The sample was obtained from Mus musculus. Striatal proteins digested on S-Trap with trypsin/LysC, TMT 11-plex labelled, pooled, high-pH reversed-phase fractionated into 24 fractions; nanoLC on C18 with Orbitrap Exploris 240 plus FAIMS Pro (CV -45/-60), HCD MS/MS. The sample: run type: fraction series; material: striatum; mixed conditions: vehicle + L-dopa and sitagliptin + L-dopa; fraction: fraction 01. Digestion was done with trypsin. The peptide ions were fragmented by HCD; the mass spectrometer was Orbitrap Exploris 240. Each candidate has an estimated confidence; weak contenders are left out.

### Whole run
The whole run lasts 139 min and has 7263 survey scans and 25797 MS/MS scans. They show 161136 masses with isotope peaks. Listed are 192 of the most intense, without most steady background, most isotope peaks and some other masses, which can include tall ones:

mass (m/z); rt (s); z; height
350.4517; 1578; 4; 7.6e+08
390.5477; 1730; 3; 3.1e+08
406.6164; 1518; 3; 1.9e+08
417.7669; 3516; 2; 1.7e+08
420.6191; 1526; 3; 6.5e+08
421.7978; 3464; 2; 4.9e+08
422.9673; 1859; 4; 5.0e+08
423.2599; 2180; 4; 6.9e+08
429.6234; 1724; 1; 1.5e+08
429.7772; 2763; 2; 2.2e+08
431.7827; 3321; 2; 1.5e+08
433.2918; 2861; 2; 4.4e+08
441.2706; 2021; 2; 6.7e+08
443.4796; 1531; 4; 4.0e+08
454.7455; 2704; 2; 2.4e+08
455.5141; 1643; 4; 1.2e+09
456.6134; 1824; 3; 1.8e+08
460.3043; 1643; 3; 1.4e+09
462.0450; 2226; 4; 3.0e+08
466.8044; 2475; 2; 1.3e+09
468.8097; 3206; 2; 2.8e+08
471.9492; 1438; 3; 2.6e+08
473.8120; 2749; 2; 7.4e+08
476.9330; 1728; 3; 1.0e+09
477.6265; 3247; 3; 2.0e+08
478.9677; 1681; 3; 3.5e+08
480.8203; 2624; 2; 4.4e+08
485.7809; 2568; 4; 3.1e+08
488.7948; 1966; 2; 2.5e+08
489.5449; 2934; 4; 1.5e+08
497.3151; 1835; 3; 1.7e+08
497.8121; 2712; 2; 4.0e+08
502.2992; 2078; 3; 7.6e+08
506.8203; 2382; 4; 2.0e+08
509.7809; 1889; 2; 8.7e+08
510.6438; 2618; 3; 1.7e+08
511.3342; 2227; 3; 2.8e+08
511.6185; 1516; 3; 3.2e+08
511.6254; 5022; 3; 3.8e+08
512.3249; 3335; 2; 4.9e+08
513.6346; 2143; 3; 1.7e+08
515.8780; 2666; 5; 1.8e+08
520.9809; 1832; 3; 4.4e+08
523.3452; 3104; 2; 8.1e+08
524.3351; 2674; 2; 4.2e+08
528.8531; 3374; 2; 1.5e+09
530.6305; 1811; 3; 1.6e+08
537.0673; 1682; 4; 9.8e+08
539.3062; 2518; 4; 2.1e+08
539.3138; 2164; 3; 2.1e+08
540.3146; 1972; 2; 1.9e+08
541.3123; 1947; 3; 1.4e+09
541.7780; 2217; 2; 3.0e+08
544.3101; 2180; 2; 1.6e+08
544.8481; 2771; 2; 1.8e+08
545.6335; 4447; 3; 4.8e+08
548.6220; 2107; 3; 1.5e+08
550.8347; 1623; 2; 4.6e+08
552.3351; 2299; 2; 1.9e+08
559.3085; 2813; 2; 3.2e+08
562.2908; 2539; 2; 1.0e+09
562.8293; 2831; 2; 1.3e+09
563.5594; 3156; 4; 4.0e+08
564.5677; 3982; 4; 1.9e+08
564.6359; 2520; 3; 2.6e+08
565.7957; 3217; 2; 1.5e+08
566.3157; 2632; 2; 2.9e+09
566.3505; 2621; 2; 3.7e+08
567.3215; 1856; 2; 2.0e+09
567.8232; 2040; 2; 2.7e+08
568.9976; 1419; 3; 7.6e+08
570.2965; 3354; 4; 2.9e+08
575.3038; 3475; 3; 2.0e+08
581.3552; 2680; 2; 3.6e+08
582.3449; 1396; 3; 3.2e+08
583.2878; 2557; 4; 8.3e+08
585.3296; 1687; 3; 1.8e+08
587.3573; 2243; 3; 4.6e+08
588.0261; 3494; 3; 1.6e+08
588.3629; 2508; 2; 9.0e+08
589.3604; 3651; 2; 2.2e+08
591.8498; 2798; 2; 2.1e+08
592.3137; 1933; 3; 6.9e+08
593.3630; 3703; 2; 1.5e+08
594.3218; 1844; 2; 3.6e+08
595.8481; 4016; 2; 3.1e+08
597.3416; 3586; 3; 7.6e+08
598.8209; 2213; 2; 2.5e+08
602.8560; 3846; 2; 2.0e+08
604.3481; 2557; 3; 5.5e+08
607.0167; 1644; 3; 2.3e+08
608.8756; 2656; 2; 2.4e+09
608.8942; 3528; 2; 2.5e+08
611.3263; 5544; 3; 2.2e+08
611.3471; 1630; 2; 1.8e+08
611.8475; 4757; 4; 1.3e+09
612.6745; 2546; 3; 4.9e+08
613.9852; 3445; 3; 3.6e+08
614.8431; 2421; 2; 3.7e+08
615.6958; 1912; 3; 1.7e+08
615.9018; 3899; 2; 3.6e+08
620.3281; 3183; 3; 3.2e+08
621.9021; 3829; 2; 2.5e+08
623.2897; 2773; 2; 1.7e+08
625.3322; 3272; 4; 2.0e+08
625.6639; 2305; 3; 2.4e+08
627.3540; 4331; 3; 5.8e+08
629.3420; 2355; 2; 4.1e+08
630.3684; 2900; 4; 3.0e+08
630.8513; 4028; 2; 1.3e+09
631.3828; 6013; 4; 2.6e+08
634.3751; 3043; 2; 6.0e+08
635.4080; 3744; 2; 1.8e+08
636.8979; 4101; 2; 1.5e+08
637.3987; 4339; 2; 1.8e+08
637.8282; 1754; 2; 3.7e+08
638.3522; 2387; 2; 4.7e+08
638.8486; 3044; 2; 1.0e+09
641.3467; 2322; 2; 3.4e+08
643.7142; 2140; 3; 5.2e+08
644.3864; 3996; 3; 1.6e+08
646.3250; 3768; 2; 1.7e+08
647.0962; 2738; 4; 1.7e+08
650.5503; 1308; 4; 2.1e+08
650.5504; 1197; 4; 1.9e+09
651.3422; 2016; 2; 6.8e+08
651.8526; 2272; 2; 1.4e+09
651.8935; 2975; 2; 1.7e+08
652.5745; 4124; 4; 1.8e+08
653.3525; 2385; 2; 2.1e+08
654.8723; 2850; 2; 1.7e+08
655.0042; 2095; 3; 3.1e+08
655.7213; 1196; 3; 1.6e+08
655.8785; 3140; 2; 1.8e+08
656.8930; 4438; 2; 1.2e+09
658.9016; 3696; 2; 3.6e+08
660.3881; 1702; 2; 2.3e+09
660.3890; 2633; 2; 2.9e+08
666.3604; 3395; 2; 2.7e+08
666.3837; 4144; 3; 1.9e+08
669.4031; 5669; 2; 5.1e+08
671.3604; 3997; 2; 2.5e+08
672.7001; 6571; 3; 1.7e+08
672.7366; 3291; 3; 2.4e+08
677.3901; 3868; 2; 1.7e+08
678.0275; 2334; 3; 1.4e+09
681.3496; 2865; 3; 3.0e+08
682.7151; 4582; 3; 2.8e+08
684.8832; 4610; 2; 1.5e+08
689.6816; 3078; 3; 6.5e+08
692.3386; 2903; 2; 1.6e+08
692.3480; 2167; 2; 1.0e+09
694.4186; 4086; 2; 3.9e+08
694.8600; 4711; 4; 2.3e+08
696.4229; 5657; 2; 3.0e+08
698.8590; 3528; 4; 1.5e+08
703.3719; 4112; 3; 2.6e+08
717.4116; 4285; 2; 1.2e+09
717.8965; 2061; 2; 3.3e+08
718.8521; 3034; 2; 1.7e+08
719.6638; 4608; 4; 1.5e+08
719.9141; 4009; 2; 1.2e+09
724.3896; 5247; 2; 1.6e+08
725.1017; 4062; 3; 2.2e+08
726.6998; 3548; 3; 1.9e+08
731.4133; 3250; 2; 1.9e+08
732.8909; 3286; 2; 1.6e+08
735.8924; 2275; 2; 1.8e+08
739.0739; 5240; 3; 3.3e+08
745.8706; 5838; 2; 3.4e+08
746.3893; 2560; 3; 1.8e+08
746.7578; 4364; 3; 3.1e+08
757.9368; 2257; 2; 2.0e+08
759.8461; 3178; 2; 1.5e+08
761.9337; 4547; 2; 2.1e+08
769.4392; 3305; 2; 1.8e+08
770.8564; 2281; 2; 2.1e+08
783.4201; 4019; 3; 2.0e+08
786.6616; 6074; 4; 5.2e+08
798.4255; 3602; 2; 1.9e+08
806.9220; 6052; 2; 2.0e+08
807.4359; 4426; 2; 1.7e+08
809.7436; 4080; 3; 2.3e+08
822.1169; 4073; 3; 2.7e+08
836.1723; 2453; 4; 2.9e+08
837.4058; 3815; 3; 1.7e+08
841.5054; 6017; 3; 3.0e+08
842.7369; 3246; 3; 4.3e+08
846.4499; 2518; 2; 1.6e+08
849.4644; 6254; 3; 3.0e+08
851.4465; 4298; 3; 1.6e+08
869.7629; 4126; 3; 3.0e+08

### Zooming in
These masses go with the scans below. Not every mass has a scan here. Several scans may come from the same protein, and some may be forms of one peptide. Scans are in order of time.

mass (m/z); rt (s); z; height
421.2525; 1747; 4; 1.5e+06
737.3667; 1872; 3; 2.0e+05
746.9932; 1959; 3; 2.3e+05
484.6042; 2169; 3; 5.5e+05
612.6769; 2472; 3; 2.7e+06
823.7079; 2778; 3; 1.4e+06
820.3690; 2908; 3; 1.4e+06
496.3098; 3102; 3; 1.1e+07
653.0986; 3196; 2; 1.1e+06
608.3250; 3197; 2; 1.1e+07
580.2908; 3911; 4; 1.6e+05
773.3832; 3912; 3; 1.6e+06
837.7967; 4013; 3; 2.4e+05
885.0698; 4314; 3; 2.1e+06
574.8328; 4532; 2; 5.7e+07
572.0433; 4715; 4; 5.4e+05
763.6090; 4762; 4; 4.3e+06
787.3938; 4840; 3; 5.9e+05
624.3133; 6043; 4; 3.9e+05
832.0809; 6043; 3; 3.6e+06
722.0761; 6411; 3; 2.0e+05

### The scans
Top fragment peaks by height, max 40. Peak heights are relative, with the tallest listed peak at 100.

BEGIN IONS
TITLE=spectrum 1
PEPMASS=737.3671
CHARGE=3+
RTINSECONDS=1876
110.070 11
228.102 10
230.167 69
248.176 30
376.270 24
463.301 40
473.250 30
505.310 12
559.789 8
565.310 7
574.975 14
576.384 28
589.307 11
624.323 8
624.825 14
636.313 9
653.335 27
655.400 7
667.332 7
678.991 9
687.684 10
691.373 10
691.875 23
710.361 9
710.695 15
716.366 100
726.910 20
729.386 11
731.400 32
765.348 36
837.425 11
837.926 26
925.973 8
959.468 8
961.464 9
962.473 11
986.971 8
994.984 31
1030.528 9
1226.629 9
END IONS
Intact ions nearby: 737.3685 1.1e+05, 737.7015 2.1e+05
Rank 1: [+229.1629]-QDYEPVRSQM[+15.9949]PEEK[+229.1629] (99%)
Protein: Plasma membrane calcium-transporting ATPase 2 (Atp2b2, Q9R0K7)
Peak assignments: [(230.167, "tag ion"), (765.348, "b4"), (731.400, "y4"), (473.250, "b2"), (376.270, "y1"), (505.310, "y2"), (636.313, "b3"), (961.464, "b6")]

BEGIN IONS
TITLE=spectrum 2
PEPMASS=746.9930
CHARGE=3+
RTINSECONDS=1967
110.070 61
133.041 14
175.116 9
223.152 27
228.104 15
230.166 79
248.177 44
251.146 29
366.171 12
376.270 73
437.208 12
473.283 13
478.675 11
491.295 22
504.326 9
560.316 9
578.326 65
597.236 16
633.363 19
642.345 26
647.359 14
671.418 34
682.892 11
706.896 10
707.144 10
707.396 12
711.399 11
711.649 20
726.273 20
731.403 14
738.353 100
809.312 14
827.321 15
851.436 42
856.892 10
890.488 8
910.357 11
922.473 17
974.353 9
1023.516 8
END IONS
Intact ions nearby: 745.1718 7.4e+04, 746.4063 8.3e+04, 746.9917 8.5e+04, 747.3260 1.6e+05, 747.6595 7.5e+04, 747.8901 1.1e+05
Rank 1: HLDAC[+57.0215]ETM[+15.9949]GNATAIC[+57.0215]SDK[+229.1629] (99%)
Protein: Plasma membrane calcium-transporting ATPase 2 (Atp2b2, Q9R0K7) (or a close relative)
Peak assignments: [(738.353, "y4"), (230.166, "tag ion"), (376.270, "y1"), (578.326, "y3"), (110.070, "immonium H"), (851.436, "y5"), (251.146, "b2"), (223.152, "a2"), (491.295, "y2"), (726.273, "b6"), (922.473, "y6"), (597.236, "b5"), (827.321, "b7"), (809.312, "b7-H2O"), (133.041, "immonium C(cam)"), (473.283, "y2-H2O"), (437.208, "b4"), (366.171, "b3"), (478.675, "b8-H2O++"), (910.357, "b8-CH4SO"), (560.316, "y3-H2O"), (974.353, "b8"), (1023.516, "y7")]

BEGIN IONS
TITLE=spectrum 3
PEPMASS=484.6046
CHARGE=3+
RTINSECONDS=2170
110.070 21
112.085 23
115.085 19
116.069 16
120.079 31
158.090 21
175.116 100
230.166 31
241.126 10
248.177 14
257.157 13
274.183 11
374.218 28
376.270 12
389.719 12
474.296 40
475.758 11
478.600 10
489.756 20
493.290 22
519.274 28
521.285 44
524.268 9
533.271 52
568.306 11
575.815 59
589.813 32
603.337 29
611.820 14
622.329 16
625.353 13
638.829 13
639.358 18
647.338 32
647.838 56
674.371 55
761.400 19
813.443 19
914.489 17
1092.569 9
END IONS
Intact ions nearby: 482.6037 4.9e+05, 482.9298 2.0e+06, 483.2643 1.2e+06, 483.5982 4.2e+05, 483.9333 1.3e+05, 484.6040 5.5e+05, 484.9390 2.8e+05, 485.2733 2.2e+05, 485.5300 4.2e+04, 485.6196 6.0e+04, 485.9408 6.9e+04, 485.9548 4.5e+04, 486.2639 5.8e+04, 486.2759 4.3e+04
Rank 1: [+229.1629]-SGFTRAESLVR (99%)
Protein: AP-4 complex accessory subunit RUSC2 (Rusc2, Q80U22)
Peak assignments: [(175.116, "y1"), (674.371, "y6"), (533.271, "b8++"), (521.285, "b3"), (474.296, "y4"), (589.813, "b9++"), (120.079, "immonium F"), (230.166, "tag ion"), (603.337, "y5"), (374.218, "b2"), (112.085, "immonium R-NH3"), (493.290, "a3"), (158.090, "y1-NH3"), (489.756, "b7++"), (813.443, "y7-NH3"), (761.400, "b5-NH3"), (914.489, "y8-NH3"), (622.329, "b4"), (257.157, "y2-NH3"), (389.719, "b5++"), (274.183, "y2"), (568.306, "y10++"), (478.600, "precursor-H2O+++"), (524.268, "b8-H2O++")]

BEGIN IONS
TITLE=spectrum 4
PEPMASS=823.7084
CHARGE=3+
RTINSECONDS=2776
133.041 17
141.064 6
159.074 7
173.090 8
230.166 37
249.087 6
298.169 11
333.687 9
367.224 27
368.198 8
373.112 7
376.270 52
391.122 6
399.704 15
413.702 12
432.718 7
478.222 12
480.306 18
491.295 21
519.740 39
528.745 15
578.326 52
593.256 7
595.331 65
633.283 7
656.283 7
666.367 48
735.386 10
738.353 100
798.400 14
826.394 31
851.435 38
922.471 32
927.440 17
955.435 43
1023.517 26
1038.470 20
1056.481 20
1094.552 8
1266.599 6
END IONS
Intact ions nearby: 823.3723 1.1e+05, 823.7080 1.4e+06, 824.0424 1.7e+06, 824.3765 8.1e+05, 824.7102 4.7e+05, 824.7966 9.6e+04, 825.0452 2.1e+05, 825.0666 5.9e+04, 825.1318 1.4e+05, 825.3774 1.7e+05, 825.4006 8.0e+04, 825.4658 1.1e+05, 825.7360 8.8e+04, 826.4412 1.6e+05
Against scan 2, the neutral mass is about 230.15 Da heavier. The peaks in common include scan 2's y1, y2, y3, y4, y5, y6 and y7.
Rank 1: [+229.1629]-HLDAC[+57.0215]ETM[+15.9949]GN[+0.9840]ATAIC[+57.0215]SDK[+229.1629] (95%)
Protein: Plasma membrane calcium-transporting ATPase 2 (Atp2b2, Q9R0K7) (or a close relative)
Peak assignments: [(738.353, "y4"), (595.331, "b3"), (578.326, "y3"), (376.270, "y1"), (666.367, "b4"), (955.435, "b6"), (519.740, "b7-H2O++"), (851.435, "y5"), (230.166, "tag ion"), (922.471, "y6"), (826.394, "b5"), (367.224, "b1"), (1023.517, "y7"), (491.295, "y2"), (1056.481, "b7"), (1038.470, "b7-H2O"), (480.306, "b2"), (133.041, "immonium C(cam)"), (927.440, "a6"), (528.745, "b7++"), (798.400, "a5"), (478.222, "b6++"), (413.702, "b5++"), (298.169, "b3++"), (333.687, "b4++"), (1094.552, "y8"), (173.090, "int(AT)"), (593.256, "b8-H2O++"), (373.112, "int(C[+57.0215]ET-H2O)"), (1266.599, "y10"), (391.122, "int(C[+57.0215]ET)"), (249.087, "int(TM[+15.9949])")]

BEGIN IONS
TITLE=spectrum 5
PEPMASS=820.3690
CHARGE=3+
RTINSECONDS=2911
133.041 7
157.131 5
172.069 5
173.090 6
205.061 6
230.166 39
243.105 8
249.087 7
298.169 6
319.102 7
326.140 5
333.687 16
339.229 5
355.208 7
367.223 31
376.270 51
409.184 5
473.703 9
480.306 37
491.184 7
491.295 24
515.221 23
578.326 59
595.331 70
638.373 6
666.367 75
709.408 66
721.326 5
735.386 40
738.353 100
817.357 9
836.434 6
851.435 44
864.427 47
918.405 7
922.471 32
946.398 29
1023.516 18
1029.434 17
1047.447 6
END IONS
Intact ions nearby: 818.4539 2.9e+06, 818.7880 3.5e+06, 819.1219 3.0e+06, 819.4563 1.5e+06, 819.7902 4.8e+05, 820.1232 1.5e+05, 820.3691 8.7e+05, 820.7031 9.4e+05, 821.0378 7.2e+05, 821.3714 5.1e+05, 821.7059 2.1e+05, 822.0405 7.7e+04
Compared with scan 2, this peptide measures about 220.13 Da heavier. Recurring here: scan 2's y1, y2, y3, y4, y5, y6 and y7. Moved by the same mass: that scan's b5 to 817.357, b6 to 946.398, b7 to 1047.447.
Rank 1: [+229.1629]-HLDAC[+47.9847]ETM[+15.9949]GNATAIC[+57.0215]SDK[+229.1629] (90%)
Protein: Plasma membrane calcium-transporting ATPase 2 (Atp2b2, Q9R0K7) (or a close relative)
Peak assignments: [(738.353, "y4"), (666.367, "b4"), (595.331, "b3"), (578.326, "y3"), (376.270, "y1"), (851.435, "y5"), (230.166, "tag ion"), (480.306, "b2"), (922.471, "y6"), (367.223, "b1"), (946.398, "b6"), (491.295, "y2"), (515.221, "b7-H2O++"), (1023.516, "y7"), (1029.434, "b7-H2O"), (333.687, "b4++"), (817.357, "b5"), (473.703, "b6++"), (243.105, "int(GNA)"), (133.041, "immonium C(cam)"), (319.102, "int(M[+15.9949]GN)"), (249.087, "int(TM[+15.9949])"), (918.405, "a6"), (298.169, "b3++"), (1047.447, "b7"), (205.061, "int(M[+15.9949]G)"), (638.373, "a4"), (173.090, "int(AT)"), (721.326, "y4-NH3"), (172.069, "int(GN)"), (339.229, "a1"), (409.184, "b5++")]

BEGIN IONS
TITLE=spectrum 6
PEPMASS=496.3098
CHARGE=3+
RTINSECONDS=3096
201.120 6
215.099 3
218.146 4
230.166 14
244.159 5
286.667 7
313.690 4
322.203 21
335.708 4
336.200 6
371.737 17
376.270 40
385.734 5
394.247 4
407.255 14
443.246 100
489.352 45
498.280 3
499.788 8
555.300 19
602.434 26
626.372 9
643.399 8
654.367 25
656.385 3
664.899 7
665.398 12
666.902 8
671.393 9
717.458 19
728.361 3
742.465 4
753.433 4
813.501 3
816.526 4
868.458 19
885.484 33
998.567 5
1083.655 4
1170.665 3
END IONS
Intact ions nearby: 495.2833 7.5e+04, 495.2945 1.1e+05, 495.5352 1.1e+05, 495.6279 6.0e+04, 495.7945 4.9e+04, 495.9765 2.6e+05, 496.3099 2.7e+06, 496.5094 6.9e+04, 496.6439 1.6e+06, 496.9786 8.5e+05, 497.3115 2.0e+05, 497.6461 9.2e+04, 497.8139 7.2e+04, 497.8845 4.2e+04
Rank 1: [+229.1629]-REGVVDILK[+229.1629] (99%)
Protein: Tyrosine-protein phosphatase non-receptor type 5 (Ptpn5, P54830)
Peak assignments: [(443.246, "b6++"), (489.352, "y2"), (376.270, "y1"), (885.484, "b6"), (602.434, "y3"), (654.367, "b4-NH3"), (868.458, "b6-NH3"), (555.300, "b3-NH3"), (717.458, "y4"), (230.166, "tag ion"), (671.393, "b4"), (643.399, "a4"), (499.788, "b7++"), (286.667, "b3++"), (336.200, "b4++"), (385.734, "b5++"), (998.567, "b7"), (816.526, "y5"), (753.433, "b5-NH3"), (498.280, "b2-NH3"), (215.099, "int(VD)")]

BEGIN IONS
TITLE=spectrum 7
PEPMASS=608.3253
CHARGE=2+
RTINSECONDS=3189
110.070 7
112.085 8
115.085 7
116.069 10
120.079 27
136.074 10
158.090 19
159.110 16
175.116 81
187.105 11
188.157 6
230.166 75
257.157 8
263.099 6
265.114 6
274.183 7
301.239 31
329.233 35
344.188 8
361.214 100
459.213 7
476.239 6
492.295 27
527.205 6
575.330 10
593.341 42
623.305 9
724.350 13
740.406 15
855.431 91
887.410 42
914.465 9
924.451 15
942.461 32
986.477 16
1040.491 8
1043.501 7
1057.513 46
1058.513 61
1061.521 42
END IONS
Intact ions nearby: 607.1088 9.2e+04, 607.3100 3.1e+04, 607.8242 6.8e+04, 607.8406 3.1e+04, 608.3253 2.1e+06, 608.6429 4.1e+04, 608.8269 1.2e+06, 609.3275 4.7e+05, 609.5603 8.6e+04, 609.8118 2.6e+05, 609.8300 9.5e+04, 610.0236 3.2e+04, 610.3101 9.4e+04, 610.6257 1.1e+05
Rank 1: [+229.1629]-VYTFN[+0.9840]SVR (99%)
Protein: Plasma membrane calcium-transporting ATPase 2 (Atp2b2, Q9R0K7) (or a close relative)
Peak assignments: [(361.214, "y3"), (855.431, "b5"), (175.116, "y1"), (230.166, "tag ion"), (887.410, "y7"), (593.341, "b3"), (329.233, "b1"), (942.461, "b6"), (301.239, "a1"), (492.295, "b2"), (120.079, "immonium F"), (158.090, "y1-NH3"), (159.110, "int(SV-CO)"), (924.451, "b6-H2O"), (740.406, "b4"), (724.350, "y6"), (187.105, "int(SV)"), (136.074, "immonium Y"), (575.330, "b3-H2O"), (623.305, "y5"), (914.465, "a6"), (257.157, "y2-NH3"), (112.085, "immonium R-NH3"), (344.188, "y3-NH3"), (459.213, "y4-NH3"), (274.183, "y2"), (476.239, "y4"), (265.114, "int(YT)"), (527.205, "int(YTFN[+0.9840])"), (263.099, "int(FN[+0.9840])")]

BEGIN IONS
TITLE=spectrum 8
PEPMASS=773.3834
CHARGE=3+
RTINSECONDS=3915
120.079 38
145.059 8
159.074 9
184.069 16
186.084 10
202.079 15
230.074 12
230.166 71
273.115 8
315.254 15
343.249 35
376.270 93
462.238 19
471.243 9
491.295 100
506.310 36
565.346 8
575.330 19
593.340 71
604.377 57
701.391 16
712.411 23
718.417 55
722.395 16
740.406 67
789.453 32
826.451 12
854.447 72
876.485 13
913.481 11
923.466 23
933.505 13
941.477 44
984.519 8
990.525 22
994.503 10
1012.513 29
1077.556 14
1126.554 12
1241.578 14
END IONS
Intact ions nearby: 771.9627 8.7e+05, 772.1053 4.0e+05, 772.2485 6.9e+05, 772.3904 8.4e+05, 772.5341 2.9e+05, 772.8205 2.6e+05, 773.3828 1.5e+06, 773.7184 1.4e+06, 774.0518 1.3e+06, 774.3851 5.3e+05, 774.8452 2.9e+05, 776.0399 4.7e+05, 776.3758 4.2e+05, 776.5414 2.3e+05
Rank 1: [+229.1629]-IYSFNSANDSGGSANLDK[+229.1629] (99%)
Protein: ATP-dependent RNA helicase DHX29 (Dhx29, Q6PGC1)
Peak assignments: [(491.295, "y2"), (376.270, "y1"), (854.447, "b5"), (230.166, "tag ion"), (593.340, "b3"), (740.406, "b4"), (604.377, "y3"), (718.417, "y4"), (941.477, "b6"), (120.079, "immonium F"), (506.310, "b2"), (343.249, "b1"), (789.453, "y5"), (1012.513, "b7"), (712.411, "a4"), (923.466, "b6-H2O"), (990.525, "y8"), (575.330, "b3-H2O"), (722.395, "b4-H2O"), (184.069, "int(NS-H2O)"), (701.391, "y4-NH3"), (202.079, "int(NS)"), (315.254, "a1"), (1077.556, "y9"), (1241.578, "b9"), (933.505, "y7"), (876.485, "y6"), (826.451, "a5"), (230.074, "int(ND)"), (1126.554, "b8"), (913.481, "a6"), (994.503, "b7-H2O"), (186.084, "int(AN)"), (159.074, "int(SA)"), (984.519, "a7"), (145.059, "int(SG)"), (565.346, "a3"), (273.115, "int(NSA)")]

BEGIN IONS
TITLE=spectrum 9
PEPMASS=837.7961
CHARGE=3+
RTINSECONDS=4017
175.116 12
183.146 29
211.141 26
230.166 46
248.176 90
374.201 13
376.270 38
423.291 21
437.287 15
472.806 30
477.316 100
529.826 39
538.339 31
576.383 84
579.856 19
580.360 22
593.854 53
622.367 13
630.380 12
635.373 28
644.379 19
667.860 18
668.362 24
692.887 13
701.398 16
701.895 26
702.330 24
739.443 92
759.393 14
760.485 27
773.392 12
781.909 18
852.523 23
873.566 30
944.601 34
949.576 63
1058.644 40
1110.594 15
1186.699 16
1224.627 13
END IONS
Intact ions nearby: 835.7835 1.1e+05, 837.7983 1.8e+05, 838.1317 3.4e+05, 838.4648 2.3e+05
Rank 1: unknown

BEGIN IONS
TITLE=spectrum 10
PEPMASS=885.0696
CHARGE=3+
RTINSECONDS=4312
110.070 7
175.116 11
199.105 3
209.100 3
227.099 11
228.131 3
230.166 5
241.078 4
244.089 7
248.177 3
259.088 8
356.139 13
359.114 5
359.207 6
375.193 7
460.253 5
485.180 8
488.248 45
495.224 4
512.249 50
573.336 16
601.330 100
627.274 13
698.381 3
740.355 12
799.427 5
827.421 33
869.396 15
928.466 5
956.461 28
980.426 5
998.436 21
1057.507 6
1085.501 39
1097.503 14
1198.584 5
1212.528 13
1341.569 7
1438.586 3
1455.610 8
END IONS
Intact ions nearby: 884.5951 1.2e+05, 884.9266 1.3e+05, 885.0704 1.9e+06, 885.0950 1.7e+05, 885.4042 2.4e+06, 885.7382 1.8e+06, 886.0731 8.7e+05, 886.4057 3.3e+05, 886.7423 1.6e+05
Rank 1: [+229.1629]-EEIPEEELNEDVEEIDHAER (99%)
Protein: Plasma membrane calcium-transporting ATPase 2 (Atp2b2, Q9R0K7)
Peak assignments: [(601.330, "b3"), (512.249, "y4"), (488.248, "b2"), (1085.501, "b7"), (827.421, "b5"), (956.461, "b6"), (998.436, "y8"), (573.336, "a3"), (869.396, "y7"), (1097.503, "y9"), (356.139, "int(PEE)"), (627.274, "y5"), (1212.528, "y10"), (740.355, "y6"), (175.116, "y1"), (227.099, "int(PE)"), (485.180, "int(PEEE)"), (259.088, "int(EE)"), (1455.610, "y12"), (110.070, "immonium H"), (375.193, "y3"), (1341.569, "y11"), (244.089, "int(NE)"), (1057.507, "a7"), (359.207, "b1"), (928.466, "a6"), (799.427, "a5"), (1198.584, "b8"), (359.114, "int(NED)"), (230.166, "tag ion"), (980.426, "y8-H2O"), (460.253, "a2"), (495.224, "y4-NH3"), (241.078, "int(EE-H2O)"), (199.105, "int(PE-CO)"), (1438.586, "y12-NH3"), (228.131, "int(LN)"), (209.100, "int(HA)"), (698.381, "b4")]

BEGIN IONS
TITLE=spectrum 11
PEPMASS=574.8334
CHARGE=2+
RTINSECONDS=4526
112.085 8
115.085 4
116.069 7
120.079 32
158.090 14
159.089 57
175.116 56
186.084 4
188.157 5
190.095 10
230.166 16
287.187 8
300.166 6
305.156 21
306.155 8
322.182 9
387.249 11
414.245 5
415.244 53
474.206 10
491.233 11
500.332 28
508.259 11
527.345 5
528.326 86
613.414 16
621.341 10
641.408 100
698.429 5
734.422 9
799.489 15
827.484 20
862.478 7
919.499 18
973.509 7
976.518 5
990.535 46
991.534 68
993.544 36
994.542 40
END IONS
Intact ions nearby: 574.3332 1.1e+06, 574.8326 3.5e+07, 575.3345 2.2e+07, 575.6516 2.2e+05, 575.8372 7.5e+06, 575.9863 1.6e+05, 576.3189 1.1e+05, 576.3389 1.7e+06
Rank 1: [+229.1629]-GQILWFR (99%)
Protein: Plasma membrane calcium-transporting ATPase 2 (Atp2b2, Q9R0K7) (or a close relative)
Peak assignments: [(641.408, "b4"), (528.326, "b3"), (159.089, "immonium W"), (175.116, "y1"), (415.244, "b2"), (120.079, "immonium F"), (500.332, "a3"), (305.156, "y2-NH3"), (827.484, "b5"), (230.166, "tag ion"), (613.414, "a4"), (799.489, "a5"), (158.090, "y1-NH3"), (387.249, "a2"), (508.259, "y3"), (491.233, "y3-NH3"), (621.341, "y4"), (322.182, "y2"), (734.422, "y5"), (287.187, "b1"), (112.085, "immonium R-NH3"), (862.478, "y6"), (300.166, "int(LW)")]

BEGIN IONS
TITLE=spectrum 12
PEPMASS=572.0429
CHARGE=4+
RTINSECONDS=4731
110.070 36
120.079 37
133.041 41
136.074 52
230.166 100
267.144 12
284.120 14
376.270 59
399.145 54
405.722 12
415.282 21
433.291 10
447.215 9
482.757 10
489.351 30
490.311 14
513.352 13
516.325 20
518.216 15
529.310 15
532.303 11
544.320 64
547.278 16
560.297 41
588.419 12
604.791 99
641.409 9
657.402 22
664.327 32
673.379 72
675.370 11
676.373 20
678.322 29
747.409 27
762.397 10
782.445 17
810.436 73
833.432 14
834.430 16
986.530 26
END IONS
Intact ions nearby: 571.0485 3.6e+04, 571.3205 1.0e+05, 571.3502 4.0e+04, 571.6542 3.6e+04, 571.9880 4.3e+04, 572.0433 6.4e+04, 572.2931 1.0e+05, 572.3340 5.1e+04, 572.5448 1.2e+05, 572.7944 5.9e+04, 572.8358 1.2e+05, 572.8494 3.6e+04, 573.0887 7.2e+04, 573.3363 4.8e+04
Rank 1: [+229.1629]-C[+57.0215]GIIHPGEDFLC[+57.0215]LE[-18.0106]GK[+229.1629] (45%); [+229.1629]-C[+57.0215]GILHPGEDFLC[+57.0215]LE[-18.0106]GK[+229.1629] (45%)
The sequence fits with Ile and with Leu.
Protein: Plasma membrane calcium-transporting ATPase 2 (Atp2b2, Q9R0K7) (or a close relative)
Peak assignments (best match): [(230.166, "tag ion"), (604.791, "b9++"), (810.436, "b5"), (673.379, "b4"), (544.320, "y3"), (376.270, "y1"), (399.145, "int(PGED)"), (560.297, "b3"), (133.041, "immonium C(cam)"), (120.079, "immonium F"), (110.070, "immonium H"), (678.322, "b10++"), (657.402, "y4"), (415.282, "y2-H2O"), (782.445, "a5"), (547.278, "b8++"), (284.120, "int(PGE)"), (405.722, "b5++"), (532.303, "a3"), (433.291, "y2"), (482.757, "b7++"), (447.215, "b2")]

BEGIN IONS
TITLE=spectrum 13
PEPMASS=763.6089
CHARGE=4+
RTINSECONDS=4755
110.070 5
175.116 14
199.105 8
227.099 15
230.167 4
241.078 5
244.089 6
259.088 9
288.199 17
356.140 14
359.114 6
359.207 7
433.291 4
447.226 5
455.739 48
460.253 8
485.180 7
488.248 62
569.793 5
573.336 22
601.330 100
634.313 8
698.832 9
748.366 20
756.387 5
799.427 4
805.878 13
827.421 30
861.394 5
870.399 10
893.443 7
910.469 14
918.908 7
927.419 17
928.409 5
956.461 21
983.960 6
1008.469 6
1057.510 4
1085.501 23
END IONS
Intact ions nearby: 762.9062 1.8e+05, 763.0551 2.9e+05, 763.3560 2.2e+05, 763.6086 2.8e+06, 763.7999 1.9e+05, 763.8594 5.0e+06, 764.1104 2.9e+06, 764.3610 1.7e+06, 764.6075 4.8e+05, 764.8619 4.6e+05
Relative to scan 10, this peptide measures about 398.22 Da heavier. Shared peaks include scan 10's b1, b2, b3, b5, b6, b7 and y1. Moved by the same mass: scan 10's y4 to 910.469 (y7 here).
Rank 1: [+229.1629]-EEIPEEELNEDVEEIDHAERELR (99%)
Protein: Plasma membrane calcium-transporting ATPase 2 (Atp2b2, Q9R0K7)
Peak assignments: [(601.330, "b3"), (488.248, "b2"), (455.739, "y7++"), (827.421, "b5"), (1085.501, "b7"), (573.336, "y4"), (956.461, "b6"), (748.366, "y12++"), (288.199, "y2"), (927.419, "y15++"), (227.099, "int(PE)"), (910.469, "y7"), (175.116, "y1"), (356.140, "int(PEE)"), (805.878, "y13++"), (870.399, "y14++"), (698.832, "y11++"), (259.088, "int(EE)"), (460.253, "a2"), (199.105, "int(PE-CO)"), (634.313, "y10++"), (893.443, "y7-NH3"), (918.908, "y15-NH3++"), (359.207, "b1"), (485.180, "int(PEEE)"), (983.960, "y16++"), (244.089, "int(NE)"), (1008.469, "y8-NH3"), (359.114, "int(NED)"), (756.387, "y6-NH3"), (569.793, "y9++"), (110.070, "immonium H"), (447.226, "y7-NH3++"), (241.078, "int(EE-H2O)"), (861.394, "y14-H2O++"), (799.427, "a5"), (230.167, "tag ion"), (1057.510, "a7")]

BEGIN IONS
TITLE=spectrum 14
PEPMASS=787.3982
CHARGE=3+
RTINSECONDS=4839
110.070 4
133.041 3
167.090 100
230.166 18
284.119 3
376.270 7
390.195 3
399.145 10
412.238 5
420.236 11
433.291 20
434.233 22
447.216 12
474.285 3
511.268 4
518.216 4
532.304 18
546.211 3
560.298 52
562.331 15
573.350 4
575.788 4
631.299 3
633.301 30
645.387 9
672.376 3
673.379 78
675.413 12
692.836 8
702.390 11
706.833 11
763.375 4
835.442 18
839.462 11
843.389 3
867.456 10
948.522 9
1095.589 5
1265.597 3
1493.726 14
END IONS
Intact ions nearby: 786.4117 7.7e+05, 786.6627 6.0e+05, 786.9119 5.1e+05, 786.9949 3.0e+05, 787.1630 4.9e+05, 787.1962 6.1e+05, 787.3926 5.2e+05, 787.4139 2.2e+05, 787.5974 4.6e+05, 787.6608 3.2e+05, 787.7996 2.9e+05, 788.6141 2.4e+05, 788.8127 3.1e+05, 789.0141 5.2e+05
Rank 1: [+229.1629]-C[+57.0215]GIIH[+57.0215]PGEDFLC[+57.0215]LEGK[+229.1629] (45%); [+229.1629]-C[+57.0215]GILH[+57.0215]PGEDFLC[+57.0215]LEGK[+229.1629] (45%)
The sequence fits with Ile and with Leu.
Protein: Plasma membrane calcium-transporting ATPase 2 (Atp2b2, Q9R0K7) (or a close relative)
Peak assignments (best match): [(673.379, "b4"), (560.298, "b3"), (633.301, "b9++"), (434.233, "b5++"), (433.291, "y2"), (230.166, "tag ion"), (835.442, "y5"), (532.304, "a3"), (562.331, "y3"), (1493.726, "y11"), (675.413, "y4"), (447.216, "b2"), (839.462, "a5"), (706.833, "b10++"), (867.456, "b5"), (399.145, "int(PGED)"), (645.387, "a4"), (948.522, "y6"), (376.270, "y1"), (1095.589, "y7"), (575.788, "b8++"), (763.375, "b11++"), (110.070, "immonium H"), (511.268, "b7++"), (843.389, "b12++"), (390.195, "b1"), (546.211, "int(PGEDF)"), (284.119, "int(PGE)"), (133.041, "immonium C(cam)"), (1265.597, "b9")]

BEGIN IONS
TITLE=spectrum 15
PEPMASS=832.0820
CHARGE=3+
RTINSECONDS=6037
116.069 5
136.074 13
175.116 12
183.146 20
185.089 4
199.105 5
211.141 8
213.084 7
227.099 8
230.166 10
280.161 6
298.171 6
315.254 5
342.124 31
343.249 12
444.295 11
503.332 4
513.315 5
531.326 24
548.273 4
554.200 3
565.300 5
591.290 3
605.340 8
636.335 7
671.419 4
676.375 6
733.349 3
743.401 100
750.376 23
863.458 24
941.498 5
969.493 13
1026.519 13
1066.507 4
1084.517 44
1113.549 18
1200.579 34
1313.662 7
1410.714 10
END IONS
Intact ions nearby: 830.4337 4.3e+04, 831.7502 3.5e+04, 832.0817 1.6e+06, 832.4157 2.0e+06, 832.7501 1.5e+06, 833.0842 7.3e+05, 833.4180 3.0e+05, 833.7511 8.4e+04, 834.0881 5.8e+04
Rank 1: [+229.1629]-LTSPDPEDPLSSYINANYIR (99%)
Protein: Tyrosine-protein phosphatase non-receptor type 5 (Ptpn5, P54830)
Peak assignments: [(743.401, "b5"), (1084.517, "b8"), (1200.579, "y10"), (342.124, "int(DPE)"), (531.326, "b3"), (863.458, "y7"), (750.376, "y6"), (183.146, "int(PL-CO)"), (1113.549, "y9"), (136.074, "immonium Y"), (1026.519, "y8"), (969.493, "b7"), (175.116, "y1"), (343.249, "b1"), (444.295, "b2"), (1410.714, "y12"), (230.166, "tag ion"), (211.141, "int(PL)"), (227.099, "int(PE)"), (1313.662, "y11"), (213.084, "int(PD)"), (636.335, "y5"), (280.161, "int(PLS-H2O)"), (298.171, "int(PLS)"), (315.254, "a1"), (199.105, "int(PE-CO)"), (565.300, "y4"), (513.315, "b3-H2O"), (941.498, "a7"), (1066.507, "b8-H2O"), (185.089, "int(SP)"), (548.273, "y4-NH3"), (503.332, "a3"), (733.349, "y6-NH3"), (554.200, "int(PDPED)")]

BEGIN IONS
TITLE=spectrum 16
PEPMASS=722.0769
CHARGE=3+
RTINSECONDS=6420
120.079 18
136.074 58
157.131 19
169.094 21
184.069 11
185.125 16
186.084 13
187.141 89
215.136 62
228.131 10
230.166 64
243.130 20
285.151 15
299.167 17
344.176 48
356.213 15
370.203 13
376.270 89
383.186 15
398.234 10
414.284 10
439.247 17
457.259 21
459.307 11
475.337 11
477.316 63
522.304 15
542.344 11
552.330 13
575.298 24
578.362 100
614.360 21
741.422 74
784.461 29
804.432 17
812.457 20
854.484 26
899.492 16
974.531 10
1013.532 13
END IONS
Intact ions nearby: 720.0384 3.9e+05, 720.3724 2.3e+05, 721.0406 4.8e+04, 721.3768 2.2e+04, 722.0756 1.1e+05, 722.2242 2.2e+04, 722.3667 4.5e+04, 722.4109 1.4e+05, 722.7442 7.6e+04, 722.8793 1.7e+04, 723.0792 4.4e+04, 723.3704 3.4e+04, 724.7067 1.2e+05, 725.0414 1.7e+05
Rank 1: TLELLVNAIAINSAYTTK[+229.1629] (99%)
Protein: Plasma membrane calcium-transporting ATPase 2 (Atp2b2, Q9R0K7)
Peak assignments: [(578.362, "y3"), (376.270, "y1"), (187.141, "a2"), (741.422, "y4"), (230.166, "tag ion"), (477.316, "y2"), (215.136, "b2"), (136.074, "immonium Y"), (344.176, "b3"), (854.484, "b8"), (457.259, "b4"), (243.130, "int(LE)"), (812.457, "y5"), (157.131, "int(AI-CO)"), (299.167, "int(NAI)"), (439.247, "b4-H2O"), (185.125, "int(AI)"), (899.492, "y6"), (285.151, "int(VNA)"), (356.213, "int(LEL)"), (370.203, "int(NAIA)"), (552.330, "b5-H2O"), (1013.532, "y7"), (186.084, "int(NA)"), (459.307, "y2-H2O"), (398.234, "int(LVNA)"), (228.131, "int(IN)")]

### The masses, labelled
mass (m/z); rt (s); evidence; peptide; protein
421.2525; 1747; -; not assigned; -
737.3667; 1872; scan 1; [+229.1629]-QDYEPVRSQM[+15.9949]PEEK[+229.1629]; Atp2b2
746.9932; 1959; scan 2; HLDAC[+57.0215]ETM[+15.9949]GNATAIC[+57.0215]SDK[+229.1629]; Atp2b2 (or a close relative)
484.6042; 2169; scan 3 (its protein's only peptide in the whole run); [+229.1629]-SGFTRAESLVR; Rusc2 (rests on one peptide)
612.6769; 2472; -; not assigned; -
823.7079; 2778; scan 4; [+229.1629]-HLDAC[+57.0215]ETM[+15.9949]GN[+0.9840]ATAIC[+57.0215]SDK[+229.1629]; Atp2b2 (or a close relative)
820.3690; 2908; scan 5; [+229.1629]-HLDAC[+47.9847]ETM[+15.9949]GNATAIC[+57.0215]SDK[+229.1629]; Atp2b2 (or a close relative)
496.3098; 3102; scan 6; [+229.1629]-REGVVDILK[+229.1629]; Ptpn5
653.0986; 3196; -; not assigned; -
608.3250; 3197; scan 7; [+229.1629]-VYTFN[+0.9840]SVR; Atp2b2 (or a close relative)
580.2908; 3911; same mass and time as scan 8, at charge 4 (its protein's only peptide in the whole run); [+229.1629]-IYSFNSANDSGGSANLDK[+229.1629]; Dhx29 (rests on one peptide)
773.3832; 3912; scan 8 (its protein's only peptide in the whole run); [+229.1629]-IYSFNSANDSGGSANLDK[+229.1629]; Dhx29 (rests on one peptide)
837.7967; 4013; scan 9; not assigned; -
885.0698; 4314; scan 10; [+229.1629]-EEIPEEELNEDVEEIDHAER; Atp2b2
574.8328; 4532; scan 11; [+229.1629]-GQILWFR; Atp2b2 (or a close relative)
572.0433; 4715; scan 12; [+229.1629]-C[+57.0215]GIIHPGEDFLC[+57.0215]LE[-18.0106]GK[+229.1629] (I or L uncertain); Atp2b2 (or a close relative)
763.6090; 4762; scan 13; [+229.1629]-EEIPEEELNEDVEEIDHAERELR; Atp2b2
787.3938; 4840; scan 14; [+229.1629]-C[+57.0215]GIIH[+57.0215]PGEDFLC[+57.0215]LEGK[+229.1629] (I or L uncertain); Atp2b2 (or a close relative)
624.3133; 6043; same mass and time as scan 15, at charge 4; [+229.1629]-LTSPDPEDPLSSYINANYIR; Ptpn5
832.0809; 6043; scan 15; [+229.1629]-LTSPDPEDPLSSYINANYIR; Ptpn5
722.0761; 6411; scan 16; TLELLVNAIAINSAYTTK[+229.1629]; Atp2b2

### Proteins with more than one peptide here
- Scans 1, 2, 4, 5, 7, 10, 11, 12, 13, 14 and 16: 8 peptides of Plasma membrane calcium-transporting ATPase 2 (Atp2b2, Q9R0K7). These scans cover residues 438-455, 489-506, 537-550, 554-561, 700-715, 1057-1079 and 1081-1087 of its 1198 residues. 4 of the peptides could also come from a close relative.
- Scans 6 and 15: 2 peptides of Tyrosine-protein phosphatase non-receptor type 5 (Ptpn5, P54830). These scans cover residues 317-336 and 494-502 of its 541 residues.